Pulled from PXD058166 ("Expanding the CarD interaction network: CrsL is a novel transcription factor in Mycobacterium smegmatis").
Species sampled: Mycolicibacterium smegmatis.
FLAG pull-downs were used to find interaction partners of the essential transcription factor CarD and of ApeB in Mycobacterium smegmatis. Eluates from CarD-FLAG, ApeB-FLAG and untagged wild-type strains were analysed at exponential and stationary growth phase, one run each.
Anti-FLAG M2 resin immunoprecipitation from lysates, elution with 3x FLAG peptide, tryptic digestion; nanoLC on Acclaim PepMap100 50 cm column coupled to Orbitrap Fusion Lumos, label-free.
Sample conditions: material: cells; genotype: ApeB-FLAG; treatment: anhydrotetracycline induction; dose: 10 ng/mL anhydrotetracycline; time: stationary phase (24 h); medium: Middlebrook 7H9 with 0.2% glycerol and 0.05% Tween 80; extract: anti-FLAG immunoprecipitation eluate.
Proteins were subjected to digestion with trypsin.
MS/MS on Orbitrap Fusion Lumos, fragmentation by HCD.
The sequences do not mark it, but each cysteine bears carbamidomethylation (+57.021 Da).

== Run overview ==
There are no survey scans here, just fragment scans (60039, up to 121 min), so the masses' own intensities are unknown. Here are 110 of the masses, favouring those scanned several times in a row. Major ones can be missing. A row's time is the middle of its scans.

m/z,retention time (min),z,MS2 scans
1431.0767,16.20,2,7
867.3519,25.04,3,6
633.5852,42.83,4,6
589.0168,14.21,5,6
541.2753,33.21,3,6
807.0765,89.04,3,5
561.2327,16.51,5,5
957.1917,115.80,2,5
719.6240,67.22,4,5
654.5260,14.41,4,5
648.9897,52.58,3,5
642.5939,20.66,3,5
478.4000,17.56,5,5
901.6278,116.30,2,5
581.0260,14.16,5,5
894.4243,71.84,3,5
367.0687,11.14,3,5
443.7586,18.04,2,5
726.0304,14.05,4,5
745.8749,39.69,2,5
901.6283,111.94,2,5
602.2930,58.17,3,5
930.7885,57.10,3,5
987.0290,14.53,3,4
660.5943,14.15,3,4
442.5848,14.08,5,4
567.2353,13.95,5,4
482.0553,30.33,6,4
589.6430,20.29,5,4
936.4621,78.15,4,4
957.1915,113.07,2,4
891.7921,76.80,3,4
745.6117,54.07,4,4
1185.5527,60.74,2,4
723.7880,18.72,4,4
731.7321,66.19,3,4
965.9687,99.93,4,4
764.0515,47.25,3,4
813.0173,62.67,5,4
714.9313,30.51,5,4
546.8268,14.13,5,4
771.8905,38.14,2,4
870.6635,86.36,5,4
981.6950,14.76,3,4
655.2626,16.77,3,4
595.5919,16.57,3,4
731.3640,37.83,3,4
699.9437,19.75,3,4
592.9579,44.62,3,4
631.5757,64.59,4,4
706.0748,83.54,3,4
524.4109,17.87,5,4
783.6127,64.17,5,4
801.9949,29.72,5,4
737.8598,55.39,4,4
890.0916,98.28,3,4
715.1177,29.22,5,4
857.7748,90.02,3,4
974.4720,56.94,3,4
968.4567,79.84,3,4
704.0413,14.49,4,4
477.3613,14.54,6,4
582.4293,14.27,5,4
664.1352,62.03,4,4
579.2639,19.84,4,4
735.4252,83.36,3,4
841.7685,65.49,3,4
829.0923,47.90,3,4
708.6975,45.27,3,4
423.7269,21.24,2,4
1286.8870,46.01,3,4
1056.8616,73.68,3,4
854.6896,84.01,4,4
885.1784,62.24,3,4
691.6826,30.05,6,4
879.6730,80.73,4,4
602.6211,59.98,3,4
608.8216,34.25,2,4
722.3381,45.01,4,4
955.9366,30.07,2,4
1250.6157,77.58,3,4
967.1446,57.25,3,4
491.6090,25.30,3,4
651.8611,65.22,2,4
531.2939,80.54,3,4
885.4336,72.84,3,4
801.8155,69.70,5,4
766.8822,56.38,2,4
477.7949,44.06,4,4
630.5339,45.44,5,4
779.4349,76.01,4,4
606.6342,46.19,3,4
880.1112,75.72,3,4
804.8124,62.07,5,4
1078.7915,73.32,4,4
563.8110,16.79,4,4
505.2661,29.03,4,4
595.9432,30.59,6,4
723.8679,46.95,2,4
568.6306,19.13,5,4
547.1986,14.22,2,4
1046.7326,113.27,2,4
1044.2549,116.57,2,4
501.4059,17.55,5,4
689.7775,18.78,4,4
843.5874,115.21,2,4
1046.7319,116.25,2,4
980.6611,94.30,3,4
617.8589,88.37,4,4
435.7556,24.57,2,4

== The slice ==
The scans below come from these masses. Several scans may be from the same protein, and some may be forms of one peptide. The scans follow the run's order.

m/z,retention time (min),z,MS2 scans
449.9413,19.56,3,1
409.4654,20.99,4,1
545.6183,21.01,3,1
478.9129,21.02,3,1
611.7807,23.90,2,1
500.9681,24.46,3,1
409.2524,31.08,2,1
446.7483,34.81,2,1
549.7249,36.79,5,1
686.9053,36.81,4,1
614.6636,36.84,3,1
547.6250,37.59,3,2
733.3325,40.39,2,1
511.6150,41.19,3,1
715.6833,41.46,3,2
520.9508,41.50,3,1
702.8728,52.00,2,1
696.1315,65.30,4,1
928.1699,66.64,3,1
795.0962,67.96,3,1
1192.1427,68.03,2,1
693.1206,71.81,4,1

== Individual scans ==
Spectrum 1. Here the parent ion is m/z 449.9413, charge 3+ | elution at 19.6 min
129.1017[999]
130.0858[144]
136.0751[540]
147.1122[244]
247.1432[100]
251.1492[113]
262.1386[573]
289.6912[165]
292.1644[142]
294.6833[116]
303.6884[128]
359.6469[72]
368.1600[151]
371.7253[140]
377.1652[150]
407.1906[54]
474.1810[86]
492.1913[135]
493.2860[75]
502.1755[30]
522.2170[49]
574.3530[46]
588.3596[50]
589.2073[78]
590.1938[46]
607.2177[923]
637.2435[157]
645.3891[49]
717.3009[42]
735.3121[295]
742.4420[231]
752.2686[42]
Peptide call: HLNKLPANITVK, 99%
Protein: Conserved transmembrane protein (MSMEI_4186, I7FPJ5)
Peak assignments: y1 = 147.1122 | y5 = 574.3530 | y6 = 645.3891 | y7 = 742.4420 | y7^2 = 371.7253 | b2 = 251.1492 | b4 = 493.2860 | b4^2 = 247.1432 | b5^2 = 303.6884 | y1-H2O = 129.1017 | y1-NH3 = 130.0858 | b5-H2O = 588.3596 | b5-H2O^2 = 294.6833
Likely also present: TTDFGDDK, 2+, precursor 449.69. Ions: y2 = 262.1386 | y3 = 377.1652 | b5 = 522.2170 | b6 = 637.2435 | b7 = 752.2686

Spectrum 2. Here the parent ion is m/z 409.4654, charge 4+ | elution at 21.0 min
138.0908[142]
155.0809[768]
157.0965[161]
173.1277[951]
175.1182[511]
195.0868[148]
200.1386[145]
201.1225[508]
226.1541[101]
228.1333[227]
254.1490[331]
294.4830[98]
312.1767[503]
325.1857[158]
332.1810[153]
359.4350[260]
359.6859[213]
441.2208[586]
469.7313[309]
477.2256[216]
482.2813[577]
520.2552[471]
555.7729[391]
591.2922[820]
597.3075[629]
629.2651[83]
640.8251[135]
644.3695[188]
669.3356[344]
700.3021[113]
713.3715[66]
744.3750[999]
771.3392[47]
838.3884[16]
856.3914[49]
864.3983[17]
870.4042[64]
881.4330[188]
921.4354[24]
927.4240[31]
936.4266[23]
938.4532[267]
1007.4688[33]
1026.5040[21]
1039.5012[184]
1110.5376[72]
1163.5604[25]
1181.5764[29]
Peptide call: VTPGVAATGHFDAVHR, 99%
Protein: Conserved transmembrane protein (MSMEI_4186, I7FPJ5)
Peak assignments: y1 = 175.1182 | y2 = 312.1767 | y4 = 482.2813 | y5 = 597.3075 | y6 = 744.3750 | y7 = 881.4330 | y7^2 = 441.2208 | y7^3 = 294.4830 | y8 = 938.4532 | y8^2 = 469.7313 | y9 = 1039.5012 | y9^2 = 520.2552 | y10 = 1110.5376 | y10^2 = 555.7729 | y11 = 1181.5764 | y11^2 = 591.2922 | y12^2 = 640.8251 | y13^2 = 669.3356 | y14^4 = 359.4350 | b2 = 201.1225 | y8-NH3 = 921.4354 | y11-H2O = 1163.5604 | a2 = 173.1277 | int. PG = 155.0809 | int. GV = 157.0965 | int. GH = 195.0868 | int. GVA = 228.1333 | int. PGV = 254.1490 | int. PGVA = 325.1857 | y14^4 M+1 = 359.6859

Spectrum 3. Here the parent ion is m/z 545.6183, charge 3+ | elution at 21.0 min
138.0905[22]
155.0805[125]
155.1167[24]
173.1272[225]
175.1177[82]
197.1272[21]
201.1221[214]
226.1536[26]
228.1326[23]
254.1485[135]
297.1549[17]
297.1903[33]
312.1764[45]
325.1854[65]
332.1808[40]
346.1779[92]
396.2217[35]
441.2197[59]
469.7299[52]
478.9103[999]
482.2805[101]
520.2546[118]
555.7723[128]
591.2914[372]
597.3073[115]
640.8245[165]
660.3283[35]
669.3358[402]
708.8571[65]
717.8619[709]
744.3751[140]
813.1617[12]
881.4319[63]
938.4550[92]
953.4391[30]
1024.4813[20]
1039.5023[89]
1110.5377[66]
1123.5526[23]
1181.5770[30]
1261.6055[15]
The same neutral mass as scan 2, at another charge and at about the same time. The peaks in common include scan 2's y9, y9^2, y10, y10^2, y11, y11^2, y12^2 and y13^2.
Peptide call: VTPGVAATGHFDAVHR, 99%
Protein: Conserved transmembrane protein (MSMEI_4186, I7FPJ5)
Peak assignments: y1 = 175.1177 | y2 = 312.1764 | y4 = 482.2805 | y5 = 597.3073 | y6 = 744.3751 | y7 = 881.4319 | y7^2 = 441.2197 | y8 = 938.4550 | y8^2 = 469.7299 | y9 = 1039.5023 | y9^2 = 520.2546 | y10 = 1110.5377 | y10^2 = 555.7723 | y11 = 1181.5770 | y11^2 = 591.2914 | y12^2 = 640.8245 | y13^2 = 669.3358 | y14^2 = 717.8619 | y14^3 = 478.9103 | b2 = 201.1221 | y13-H2O^2 = 660.3283 | y14-H2O^2 = 708.8571 | a2 = 173.1272 | int. PG = 155.0805 | int. GVA = 228.1326 | int. PGV = 254.1485 | int. PGVA = 325.1854 | int. PGVAA = 396.2217

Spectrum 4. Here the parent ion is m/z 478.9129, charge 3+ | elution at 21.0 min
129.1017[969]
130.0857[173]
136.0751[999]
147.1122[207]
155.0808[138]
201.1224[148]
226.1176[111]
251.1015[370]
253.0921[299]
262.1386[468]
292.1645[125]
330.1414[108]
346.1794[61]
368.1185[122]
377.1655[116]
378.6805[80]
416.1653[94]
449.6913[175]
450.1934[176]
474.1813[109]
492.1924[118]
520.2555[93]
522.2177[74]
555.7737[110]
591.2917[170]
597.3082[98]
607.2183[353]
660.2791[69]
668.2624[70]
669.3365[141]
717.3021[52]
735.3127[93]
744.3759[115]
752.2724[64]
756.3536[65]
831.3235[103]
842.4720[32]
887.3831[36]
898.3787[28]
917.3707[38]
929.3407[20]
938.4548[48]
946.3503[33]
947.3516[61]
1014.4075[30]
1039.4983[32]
Compared with scan 2, the neutral mass is about 200.12 Da lighter. Recurring here: that scan's y5, y6, y8, y9, y9^2, y10^2, y11^2 and y13^2.
Peptide call: PGVAATGHFDAVHR, 90%
Protein: Conserved transmembrane protein (MSMEI_4186, I7FPJ5)
Peak assignments: y5 = 597.3082 | y6 = 744.3759 | y8 = 938.4548 | y9 = 1039.4983 | y9^2 = 520.2555 | y10^2 = 555.7737 | y11^2 = 591.2917 | y13^2 = 669.3365 | b2 = 155.0808 | b8^2 = 346.1794

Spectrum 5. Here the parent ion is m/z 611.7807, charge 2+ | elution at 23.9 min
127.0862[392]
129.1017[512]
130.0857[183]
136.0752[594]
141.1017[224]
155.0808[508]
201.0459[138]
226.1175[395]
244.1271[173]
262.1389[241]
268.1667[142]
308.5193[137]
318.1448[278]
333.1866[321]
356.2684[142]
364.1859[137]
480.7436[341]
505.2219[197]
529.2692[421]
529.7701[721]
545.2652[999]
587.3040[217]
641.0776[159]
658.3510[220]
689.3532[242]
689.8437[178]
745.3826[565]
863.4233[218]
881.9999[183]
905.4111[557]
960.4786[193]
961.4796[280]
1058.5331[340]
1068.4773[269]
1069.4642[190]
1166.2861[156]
Peptide call: GPYCSLPDSAR, 99%
Protein: Sec-independent protein translocase protein TatC (tatC, I7GCD3)
Peak assignments: y3 = 333.1866 | y5 = 545.2652 | y6 = 658.3510 | y7 = 745.3826 | y8 = 905.4111 | y9 = 1068.4773 | b2 = 155.0808 | b3 = 318.1448 | y7-H2O^2 = 364.1859 | a2 = 127.0862 | imm Y = 136.0752

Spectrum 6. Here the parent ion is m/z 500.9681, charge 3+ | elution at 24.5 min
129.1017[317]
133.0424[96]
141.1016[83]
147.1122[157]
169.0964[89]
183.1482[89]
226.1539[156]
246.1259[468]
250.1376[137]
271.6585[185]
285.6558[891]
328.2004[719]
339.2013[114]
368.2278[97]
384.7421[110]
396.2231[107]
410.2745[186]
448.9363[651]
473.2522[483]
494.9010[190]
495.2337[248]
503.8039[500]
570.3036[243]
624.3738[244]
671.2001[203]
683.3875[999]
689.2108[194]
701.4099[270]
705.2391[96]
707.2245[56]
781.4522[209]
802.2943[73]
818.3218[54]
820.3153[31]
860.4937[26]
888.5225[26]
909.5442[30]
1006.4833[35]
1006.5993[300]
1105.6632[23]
Peptide call: VGPAAVPKGPLPQAAK, 90%
Protein: Conserved transmembrane protein (MSMEI_4186, I7FPJ5)
Peak assignments: y1 = 147.1122 | y8 = 781.4522 | y9 = 909.5442 | y10 = 1006.5993 | y10^2 = 503.8039 | y11 = 1105.6632 | y13^2 = 624.3738 | y14^3 = 448.9363 | y15^2 = 701.4099 | b5 = 396.2231 | a2 = 129.1017 | a3 = 226.1539 | a5 = 368.2278 | int. LPQ = 339.2013

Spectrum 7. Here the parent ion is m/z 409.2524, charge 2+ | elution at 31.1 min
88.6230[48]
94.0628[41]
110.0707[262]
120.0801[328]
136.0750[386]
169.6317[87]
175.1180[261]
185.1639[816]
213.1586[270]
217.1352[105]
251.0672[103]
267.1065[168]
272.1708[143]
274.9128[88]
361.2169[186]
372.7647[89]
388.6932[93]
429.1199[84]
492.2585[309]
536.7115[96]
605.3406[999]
Peptide call: none found

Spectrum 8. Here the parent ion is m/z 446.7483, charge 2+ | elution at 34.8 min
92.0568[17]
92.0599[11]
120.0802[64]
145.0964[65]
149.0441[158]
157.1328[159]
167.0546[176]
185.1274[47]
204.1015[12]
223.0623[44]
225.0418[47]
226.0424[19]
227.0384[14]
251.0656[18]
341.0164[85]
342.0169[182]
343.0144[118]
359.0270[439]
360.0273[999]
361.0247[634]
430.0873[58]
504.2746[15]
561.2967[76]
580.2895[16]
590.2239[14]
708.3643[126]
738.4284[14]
Peptide call: ALFGSIER, 90%
Protein: Threonine--tRNA ligase (thrS, A0QWG2)
Peak assignments: y4 = 504.2746 | y5 = 561.2967 | y6 = 708.3643 | b2 = 185.1274 | a2 = 157.1328 | imm F = 120.0802

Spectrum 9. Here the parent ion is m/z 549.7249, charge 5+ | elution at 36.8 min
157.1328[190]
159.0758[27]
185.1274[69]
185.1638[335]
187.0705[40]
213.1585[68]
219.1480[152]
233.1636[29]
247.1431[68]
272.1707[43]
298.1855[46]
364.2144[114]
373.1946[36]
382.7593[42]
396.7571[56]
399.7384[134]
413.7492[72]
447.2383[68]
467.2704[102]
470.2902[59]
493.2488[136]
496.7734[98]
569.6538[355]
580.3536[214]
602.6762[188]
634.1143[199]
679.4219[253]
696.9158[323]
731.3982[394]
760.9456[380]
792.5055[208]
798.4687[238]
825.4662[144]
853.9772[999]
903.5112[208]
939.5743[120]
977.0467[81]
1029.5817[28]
Peptide call: VIGRPGVIFVGEGAPNRVKPLLAQEK, 90%
Protein: Conserved transmembrane protein (MSMEI_4186, I7FPJ5)
Peak assignments: y7 = 798.4687 | y7^2 = 399.7384 | y12^2 = 696.9158 | y14^2 = 760.9456 | y15^2 = 825.4662 | y16^2 = 853.9772 | y16^3 = 569.6538 | y17^2 = 903.5112 | y17^3 = 602.6762 | y18^2 = 977.0467 | b2 = 213.1585 | b6 = 580.3536 | b7 = 679.4219 | b8 = 792.5055 | b8^2 = 396.7571 | b9 = 939.5743 | b9^2 = 470.2902 | a2 = 185.1638 | int. LA-CO = 157.1328 | int. GE-CO = 159.0758 | int. LA = 185.1274 | int. GE = 187.0705 | int. FV-CO = 219.1480 | int. FV = 247.1431 | int. PNRV = 467.2704

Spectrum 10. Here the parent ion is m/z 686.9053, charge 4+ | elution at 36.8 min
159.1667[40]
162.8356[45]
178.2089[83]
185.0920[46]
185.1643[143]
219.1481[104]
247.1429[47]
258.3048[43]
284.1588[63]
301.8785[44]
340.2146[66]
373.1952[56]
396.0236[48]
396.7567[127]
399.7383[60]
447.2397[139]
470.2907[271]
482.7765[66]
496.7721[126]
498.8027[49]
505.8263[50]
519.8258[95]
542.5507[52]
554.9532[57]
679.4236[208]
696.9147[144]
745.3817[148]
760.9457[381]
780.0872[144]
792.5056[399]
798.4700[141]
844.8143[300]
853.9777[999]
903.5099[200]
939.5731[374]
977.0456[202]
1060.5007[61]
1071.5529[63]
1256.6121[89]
The same neutral mass as scan 9, in a different charge state and at about the same time. The peaks in common include that scan's b9^2, y7, y7^2, y12^2, y14^2, y16^2, y17^2 and y18^2.
Peptide call: VIGRPGVIFVGEGAPNRVKPLLAQEK, 90%
Protein: Conserved transmembrane protein (MSMEI_4186, I7FPJ5)
Peak assignments: y7 = 798.4700 | y7^2 = 399.7383 | y12^2 = 696.9147 | y14^2 = 760.9457 | y16^2 = 853.9777 | y17^2 = 903.5099 | y18^2 = 977.0456 | y24^3 = 844.8143 | b7 = 679.4236 | b7^2 = 340.2146 | b8 = 792.5056 | b8^2 = 396.7567 | b9 = 939.5731 | b9^2 = 470.2907 | b10^2 = 519.8258 | a2 = 185.1643 | int. FV-CO = 219.1481 | int. FV = 247.1429

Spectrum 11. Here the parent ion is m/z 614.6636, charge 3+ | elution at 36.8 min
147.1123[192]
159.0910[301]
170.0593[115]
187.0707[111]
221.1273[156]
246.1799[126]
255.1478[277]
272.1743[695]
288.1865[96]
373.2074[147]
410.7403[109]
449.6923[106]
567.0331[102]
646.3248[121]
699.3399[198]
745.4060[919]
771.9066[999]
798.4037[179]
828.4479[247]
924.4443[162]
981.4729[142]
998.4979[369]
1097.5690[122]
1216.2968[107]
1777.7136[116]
Peptide call: WIADRINEVPTAETVK, 90%
Protein: Threonine--tRNA ligase (thrS, A0QWG2)
Peak assignments: y1 = 147.1123 | y2 = 246.1799 | y7 = 745.4060 | y7^2 = 373.2074 | y14^2 = 771.9066 | y15^2 = 828.4479 | b8 = 998.4979 | b9 = 1097.5690 | b8-NH3 = 981.4729 | a2 = 272.1743 | int. AD = 187.0707 | imm W = 159.0910

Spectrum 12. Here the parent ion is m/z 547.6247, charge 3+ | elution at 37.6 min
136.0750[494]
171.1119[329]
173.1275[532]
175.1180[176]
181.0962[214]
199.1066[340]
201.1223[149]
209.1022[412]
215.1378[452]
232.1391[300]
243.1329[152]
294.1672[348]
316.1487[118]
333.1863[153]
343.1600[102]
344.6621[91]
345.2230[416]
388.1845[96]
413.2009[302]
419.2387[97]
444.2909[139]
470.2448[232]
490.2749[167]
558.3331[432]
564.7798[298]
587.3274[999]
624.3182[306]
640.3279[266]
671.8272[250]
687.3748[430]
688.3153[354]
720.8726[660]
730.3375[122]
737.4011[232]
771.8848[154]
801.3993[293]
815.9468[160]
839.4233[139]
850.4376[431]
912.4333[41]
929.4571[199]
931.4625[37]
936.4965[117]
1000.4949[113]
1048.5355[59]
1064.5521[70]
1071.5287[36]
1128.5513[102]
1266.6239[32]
Peptide call: no peptide assigned

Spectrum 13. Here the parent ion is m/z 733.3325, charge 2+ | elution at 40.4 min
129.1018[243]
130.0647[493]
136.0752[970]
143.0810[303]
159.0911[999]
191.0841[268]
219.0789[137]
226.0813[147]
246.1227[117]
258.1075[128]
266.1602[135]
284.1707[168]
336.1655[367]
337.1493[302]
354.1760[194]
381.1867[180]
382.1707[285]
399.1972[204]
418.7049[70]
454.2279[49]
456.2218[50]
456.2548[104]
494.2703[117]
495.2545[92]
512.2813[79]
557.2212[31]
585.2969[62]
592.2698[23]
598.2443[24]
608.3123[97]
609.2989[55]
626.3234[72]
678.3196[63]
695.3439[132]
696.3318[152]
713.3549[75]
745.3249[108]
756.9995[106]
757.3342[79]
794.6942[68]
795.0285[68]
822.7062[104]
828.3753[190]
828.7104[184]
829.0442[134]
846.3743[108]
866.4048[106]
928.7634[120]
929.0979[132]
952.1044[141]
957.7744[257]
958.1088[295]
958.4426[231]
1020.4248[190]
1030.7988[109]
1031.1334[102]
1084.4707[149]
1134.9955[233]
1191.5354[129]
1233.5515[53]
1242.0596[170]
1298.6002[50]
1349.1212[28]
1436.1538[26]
Peptide call: not identified

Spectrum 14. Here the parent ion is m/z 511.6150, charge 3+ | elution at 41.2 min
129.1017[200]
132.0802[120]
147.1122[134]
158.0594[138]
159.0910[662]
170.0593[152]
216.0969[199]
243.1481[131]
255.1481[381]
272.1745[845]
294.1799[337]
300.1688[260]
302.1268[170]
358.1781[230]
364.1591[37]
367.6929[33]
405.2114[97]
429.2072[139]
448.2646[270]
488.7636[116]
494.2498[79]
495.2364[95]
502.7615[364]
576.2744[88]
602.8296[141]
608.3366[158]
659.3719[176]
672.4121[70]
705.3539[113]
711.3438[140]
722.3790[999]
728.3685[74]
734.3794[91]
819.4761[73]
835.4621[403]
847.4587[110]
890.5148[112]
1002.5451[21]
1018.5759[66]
Peptide call: SQLWQAFQIQRK, 99%
Protein: Conserved transmembrane protein (MSMEI_4186, I7FPJ5)
Peak assignments: y1 = 147.1122 | y5 = 672.4121 | y6 = 819.4761 | y7 = 890.5148 | y8 = 1018.5759 | y9^2 = 602.8296 | y10^2 = 659.3719 | b2 = 216.0969 | y1-H2O = 129.1017 | imm W = 159.0910

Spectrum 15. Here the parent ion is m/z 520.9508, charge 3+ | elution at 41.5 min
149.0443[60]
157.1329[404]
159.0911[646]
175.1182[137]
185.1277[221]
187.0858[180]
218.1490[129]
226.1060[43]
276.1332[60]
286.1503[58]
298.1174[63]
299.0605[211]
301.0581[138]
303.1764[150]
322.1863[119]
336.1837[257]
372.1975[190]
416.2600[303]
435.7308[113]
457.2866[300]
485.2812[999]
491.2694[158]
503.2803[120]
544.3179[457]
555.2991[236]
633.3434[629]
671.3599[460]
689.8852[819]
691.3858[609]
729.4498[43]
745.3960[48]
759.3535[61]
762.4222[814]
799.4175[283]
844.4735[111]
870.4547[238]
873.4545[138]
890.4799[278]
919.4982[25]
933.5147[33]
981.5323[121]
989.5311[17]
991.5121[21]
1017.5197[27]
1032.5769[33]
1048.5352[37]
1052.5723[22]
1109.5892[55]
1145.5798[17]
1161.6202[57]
Peptide call: RSQLWQAFQIQR, 99%
Protein: Conserved transmembrane protein (MSMEI_4186, I7FPJ5)
Peak assignments: y1 = 175.1182 | y2 = 303.1764 | y3 = 416.2600 | y4 = 544.3179 | y5 = 691.3858 | y6 = 762.4222 | y7 = 890.4799 | b3 = 372.1975 | b4 = 485.2812 | b5 = 671.3599 | b5^2 = 336.1837 | b6 = 799.4175 | b7 = 870.4547 | b7^2 = 435.7308 | b8 = 1017.5197 | b9 = 1145.5798 | y2-NH3 = 286.1503 | y6-NH3 = 745.3960 | y7-NH3 = 873.4545 | a4 = 457.2866 | a8 = 989.5311 | int. FQ = 276.1332 | imm W = 159.0911
Likely also present: ALLGVGAHDIIGVEAK, 3+, precursor 521.64. Ions: b2 = 185.1277 | y2 = 218.1490 | y5 = 503.2803 | y7 = 729.4498 | y8 = 844.4735 | y9 = 981.5323 | y10 = 1052.5723 | y11 = 1109.5892

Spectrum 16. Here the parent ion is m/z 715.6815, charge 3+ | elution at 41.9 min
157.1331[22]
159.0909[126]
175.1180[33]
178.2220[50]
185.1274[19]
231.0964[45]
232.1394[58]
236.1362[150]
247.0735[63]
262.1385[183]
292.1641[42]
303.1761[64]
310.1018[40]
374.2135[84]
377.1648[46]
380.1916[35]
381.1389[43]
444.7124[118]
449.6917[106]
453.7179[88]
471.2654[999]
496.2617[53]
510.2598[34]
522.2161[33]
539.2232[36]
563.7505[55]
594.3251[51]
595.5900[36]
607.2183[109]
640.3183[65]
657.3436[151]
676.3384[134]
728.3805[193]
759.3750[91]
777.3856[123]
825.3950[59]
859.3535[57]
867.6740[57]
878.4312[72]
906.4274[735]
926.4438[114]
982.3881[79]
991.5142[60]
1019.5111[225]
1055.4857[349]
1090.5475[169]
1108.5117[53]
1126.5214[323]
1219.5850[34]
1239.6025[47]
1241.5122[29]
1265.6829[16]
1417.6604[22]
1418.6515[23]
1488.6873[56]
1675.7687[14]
Peptide call: M[Oxidation]GQSDIHVELLEPGSPTYR, 60%
Protein: L-threonine dehydratase (ilvA, I7FDH8), if the peptide is right
Peak assignments: y1 = 175.1180 | y7 = 777.3856 | y8 = 906.4274 | y8^2 = 453.7179 | y9 = 1019.5111 | y9^2 = 510.2598 | b10 = 1126.5214 | b11 = 1239.6025 | y7-H2O = 759.3750 | y7-H2O^2 = 380.1916 | y8-H2O^2 = 444.7124 | b10-H2O = 1108.5117

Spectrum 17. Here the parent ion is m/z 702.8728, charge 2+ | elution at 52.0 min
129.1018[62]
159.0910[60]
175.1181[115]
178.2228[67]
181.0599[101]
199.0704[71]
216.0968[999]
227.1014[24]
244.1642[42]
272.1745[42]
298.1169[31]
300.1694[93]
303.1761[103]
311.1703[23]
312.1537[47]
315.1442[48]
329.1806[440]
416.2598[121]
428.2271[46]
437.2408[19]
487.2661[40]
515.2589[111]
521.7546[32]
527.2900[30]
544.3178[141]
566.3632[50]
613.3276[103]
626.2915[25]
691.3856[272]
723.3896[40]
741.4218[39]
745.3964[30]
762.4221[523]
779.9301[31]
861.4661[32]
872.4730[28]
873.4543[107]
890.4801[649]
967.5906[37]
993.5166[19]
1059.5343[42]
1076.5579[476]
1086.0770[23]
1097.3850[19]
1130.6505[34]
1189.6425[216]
Compared with scan 14, this peptide measures about 128.09 Da lighter. Recurring here: scan 14's b2. Moved by the same mass: that scan's y5 to 544.3178 (y4 here), y6 to 691.3856 (y5 here), y7 to 762.4221 (y6 here), y8 to 890.4801 (y7 here).
Peptide call: SQLWQAFQIQR, 99%
Protein: Conserved transmembrane protein (MSMEI_4186, I7FPJ5)
Peak assignments: y1 = 175.1181 | y2 = 303.1761 | y3 = 416.2598 | y4 = 544.3178 | y5 = 691.3856 | y6 = 762.4221 | y7 = 890.4801 | y8 = 1076.5579 | y9 = 1189.6425 | b2 = 216.0968 | b3 = 329.1806 | b4 = 515.2589 | y4-NH3 = 527.2900 | y6-NH3 = 745.3964 | y7-NH3 = 873.4543 | y8-NH3 = 1059.5343 | b2-NH3 = 199.0704 | b3-H2O = 311.1703 | b3-NH3 = 312.1537 | b5-NH3 = 626.2915 | a4 = 487.2661 | int. LW-CO = 272.1745 | int. LW = 300.1694 | int. WQ = 315.1442 | int. QLW = 428.2271 | imm W = 159.0910

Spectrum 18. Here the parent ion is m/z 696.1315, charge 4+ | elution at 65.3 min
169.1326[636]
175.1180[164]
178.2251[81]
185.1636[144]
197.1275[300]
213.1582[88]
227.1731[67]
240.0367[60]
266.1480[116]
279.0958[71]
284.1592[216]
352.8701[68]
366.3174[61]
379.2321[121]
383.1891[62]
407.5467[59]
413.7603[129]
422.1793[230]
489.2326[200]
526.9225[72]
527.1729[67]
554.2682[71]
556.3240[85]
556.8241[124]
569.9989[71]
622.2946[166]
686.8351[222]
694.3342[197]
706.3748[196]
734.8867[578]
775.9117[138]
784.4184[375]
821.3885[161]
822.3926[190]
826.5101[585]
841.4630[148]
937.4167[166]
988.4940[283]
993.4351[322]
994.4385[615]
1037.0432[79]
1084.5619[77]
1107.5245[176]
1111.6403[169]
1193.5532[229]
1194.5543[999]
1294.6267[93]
Peptide call: LVGETPIYDIIVGNGEGEVPLAKLER, 90%
Protein: Conserved transmembrane protein (MSMEI_4186, I7FPJ5)
Peak assignments: y1 = 175.1180 | y7 = 826.5101 | y7^2 = 413.7603 | y10 = 1111.6403 | y10^2 = 556.3240 | y13^2 = 706.3748 | y14^2 = 734.8867 | y15^2 = 784.4184 | b2 = 213.1582 | b9 = 988.4940 | y15-NH3^2 = 775.9117 | a2 = 185.1636 | int. GEVP = 383.1891 | int. PIYD = 489.2326

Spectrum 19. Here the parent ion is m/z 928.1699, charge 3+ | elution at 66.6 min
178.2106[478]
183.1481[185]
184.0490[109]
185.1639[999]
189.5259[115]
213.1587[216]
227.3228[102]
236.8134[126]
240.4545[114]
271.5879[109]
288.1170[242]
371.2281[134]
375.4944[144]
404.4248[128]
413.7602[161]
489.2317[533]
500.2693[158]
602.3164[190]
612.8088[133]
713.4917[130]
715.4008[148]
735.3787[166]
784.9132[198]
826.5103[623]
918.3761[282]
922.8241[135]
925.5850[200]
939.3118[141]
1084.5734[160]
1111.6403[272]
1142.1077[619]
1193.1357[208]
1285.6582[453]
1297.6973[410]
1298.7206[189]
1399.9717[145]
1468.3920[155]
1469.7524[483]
Against scan 18, this peptide measures about 0.99 Da heavier. Shared peaks include scan 18's b2, y7, y7^2 and y10. Moved by the same mass, divided by the ion's charge: scan 18's y14^2 to 735.3787, y15^2 to 784.9132.
Peptide call: LVGETPIYDIIVGN[Deamidated]GEGEVPLAKLER, 90%
Protein: Conserved transmembrane protein (MSMEI_4186, I7FPJ5)
Peak assignments: y7 = 826.5103 | y7^2 = 413.7602 | y8 = 925.5850 | y10 = 1111.6403 | y12 = 1297.6973 | y14 = 1469.7524 | y14^2 = 735.3787 | y15^2 = 784.9132 | y21^2 = 1142.1077 | y24^2 = 1285.6582 | b2 = 213.1587 | b5 = 500.2693 | y20-H2O^2 = 1084.5734 | a2 = 185.1639 | int. GET = 288.1170 | int. KLE = 371.2281 | int. PIYD = 489.2317 | int. PIYDI = 602.3164 | int. PIYDII = 715.4008

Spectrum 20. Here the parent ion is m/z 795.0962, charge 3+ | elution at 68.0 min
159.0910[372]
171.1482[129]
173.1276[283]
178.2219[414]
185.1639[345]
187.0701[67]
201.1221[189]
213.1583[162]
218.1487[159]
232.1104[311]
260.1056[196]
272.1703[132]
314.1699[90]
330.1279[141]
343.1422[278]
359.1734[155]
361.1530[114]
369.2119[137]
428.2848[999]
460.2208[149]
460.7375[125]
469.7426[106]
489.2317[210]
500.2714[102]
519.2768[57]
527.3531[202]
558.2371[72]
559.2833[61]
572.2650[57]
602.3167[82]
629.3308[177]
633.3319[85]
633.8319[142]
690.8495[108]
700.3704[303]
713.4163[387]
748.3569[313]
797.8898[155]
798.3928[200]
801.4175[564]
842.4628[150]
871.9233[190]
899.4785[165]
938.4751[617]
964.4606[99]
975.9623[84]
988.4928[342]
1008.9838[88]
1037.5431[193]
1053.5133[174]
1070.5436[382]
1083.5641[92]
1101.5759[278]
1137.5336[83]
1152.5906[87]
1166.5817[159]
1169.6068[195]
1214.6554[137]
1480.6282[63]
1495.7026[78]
Compared with scan 18, this peptide measures about 398.23 Da lighter. Recurring here: that scan's b2 and b9. Shifted by that mass: scan 18's y7 to 428.2848 (y4 here), y10 to 713.4163 (y7 here).
Peptide call: LVGETPIYDIIVGNGEGEVPLAK, 99%
Protein: Conserved transmembrane protein (MSMEI_4186, I7FPJ5)
Peak assignments: y2 = 218.1487 | y4 = 428.2848 | y5 = 527.3531 | y7 = 713.4163 | y8 = 842.4628 | y9 = 899.4785 | y11 = 1070.5436 | y12 = 1169.6068 | b2 = 213.1583 | b5 = 500.2714 | b9 = 988.4928 | b10 = 1101.5759 | b11 = 1214.6554 | y2-NH3 = 201.1221 | y11-NH3 = 1053.5133 | y12-NH3 = 1152.5906 | y13-NH3^2 = 633.3319 | b10-H2O = 1083.5641 | a2 = 185.1639 | int. PIYD = 489.2317 | int. PIYDI = 602.3167

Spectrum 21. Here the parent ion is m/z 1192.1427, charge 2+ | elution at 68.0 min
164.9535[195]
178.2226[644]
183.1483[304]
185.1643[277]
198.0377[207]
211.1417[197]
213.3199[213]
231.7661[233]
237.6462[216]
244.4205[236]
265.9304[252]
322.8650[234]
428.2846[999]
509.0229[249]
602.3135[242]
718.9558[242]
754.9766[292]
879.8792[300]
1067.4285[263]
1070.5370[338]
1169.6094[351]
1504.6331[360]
The same neutral mass as scan 20, at another charge and at about the same time. Shared peaks include scan 20's y4, y11 and y12.
Peptide call: LVGETPIYDIIVGNGEGEVPLAK, 60%
Protein: Conserved transmembrane protein (MSMEI_4186, I7FPJ5), if the peptide is right
Peak assignments: y4 = 428.2846 | y11 = 1070.5370 | y12 = 1169.6094 | a2 = 185.1643

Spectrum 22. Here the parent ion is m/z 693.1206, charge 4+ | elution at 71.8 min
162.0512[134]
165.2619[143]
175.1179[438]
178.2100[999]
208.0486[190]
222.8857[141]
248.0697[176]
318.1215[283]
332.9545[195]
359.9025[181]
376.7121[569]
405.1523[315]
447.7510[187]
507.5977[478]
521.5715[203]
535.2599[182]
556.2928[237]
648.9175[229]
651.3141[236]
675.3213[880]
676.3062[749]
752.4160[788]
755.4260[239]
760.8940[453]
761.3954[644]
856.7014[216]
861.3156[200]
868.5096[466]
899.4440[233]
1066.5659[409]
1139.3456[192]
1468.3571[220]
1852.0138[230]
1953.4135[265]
Peptide call: KLGVELDLFSFPDELGSGLPVFHPR, 90%
Protein: Threonine--tRNA ligase (thrS, A0QWG2)
Peak assignments: y1 = 175.1179 | y4 = 556.2928 | y6 = 752.4160 | y6^2 = 376.7121 | y10 = 1066.5659 | y14^2 = 760.8940 | y14^3 = 507.5977 | b7 = 755.4260 | b8 = 868.5096 | y14^2 M+1 = 761.3954

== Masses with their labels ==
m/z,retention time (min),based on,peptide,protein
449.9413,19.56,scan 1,HLNKLPANITVK,Conserved transmembrane protein (I7FPJ5)
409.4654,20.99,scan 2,VTPGVAATGHFDAVHR,Conserved transmembrane protein (I7FPJ5)
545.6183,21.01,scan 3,VTPGVAATGHFDAVHR,Conserved transmembrane protein (I7FPJ5)
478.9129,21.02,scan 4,PGVAATGHFDAVHR,Conserved transmembrane protein (I7FPJ5)
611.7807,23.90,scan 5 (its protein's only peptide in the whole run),GPYCSLPDSAR,tatC (rests on one peptide)
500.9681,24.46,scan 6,VGPAAVPKGPLPQAAK,Conserved transmembrane protein (I7FPJ5)
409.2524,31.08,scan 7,not assigned,-
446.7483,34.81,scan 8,ALFGSIER,thrS
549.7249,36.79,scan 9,VIGRPGVIFVGEGAPNRVKPLLAQEK,Conserved transmembrane protein (I7FPJ5)
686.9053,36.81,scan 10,VIGRPGVIFVGEGAPNRVKPLLAQEK,Conserved transmembrane protein (I7FPJ5)
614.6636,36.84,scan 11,WIADRINEVPTAETVK,thrS
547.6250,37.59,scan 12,not assigned,-
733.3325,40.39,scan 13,not assigned,-
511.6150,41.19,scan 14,SQLWQAFQIQRK,Conserved transmembrane protein (I7FPJ5)
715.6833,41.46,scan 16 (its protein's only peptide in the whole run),M[Oxidation]GQSDIHVELLEPGSPTYR (uncertain),"ilvA, if the peptide is right (rests on one peptide)"
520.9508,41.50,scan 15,RSQLWQAFQIQR,Conserved transmembrane protein (I7FPJ5)
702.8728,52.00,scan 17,SQLWQAFQIQR,Conserved transmembrane protein (I7FPJ5)
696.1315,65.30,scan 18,LVGETPIYDIIVGNGEGEVPLAKLER,Conserved transmembrane protein (I7FPJ5)
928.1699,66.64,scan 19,LVGETPIYDIIVGN[Deamidated]GEGEVPLAKLER,Conserved transmembrane protein (I7FPJ5)
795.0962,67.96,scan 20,LVGETPIYDIIVGNGEGEVPLAK,Conserved transmembrane protein (I7FPJ5)
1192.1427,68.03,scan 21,LVGETPIYDIIVGNGEGEVPLAK (uncertain),"Conserved transmembrane protein (I7FPJ5), if the peptide is right"
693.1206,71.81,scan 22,KLGVELDLFSFPDELGSGLPVFHPR,thrS

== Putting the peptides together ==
- Scans 1, 2, 3, 4, 6, 9, 10, 14, 15, 17, 18, 19 and 20: 10 peptides of Conserved transmembrane protein (MSMEI_4186, I7FPJ5). These scans cover residues 29-41, 124-165, 171-208 and 224-239 of its 250 residues. Scan 21 may belong here too.
- Scans 8, 11 and 22: 3 peptides of Threonine--tRNA ligase (thrS, A0QWG2). These scans cover residues 264-288, 546-553 and 664-679 of its 684 residues.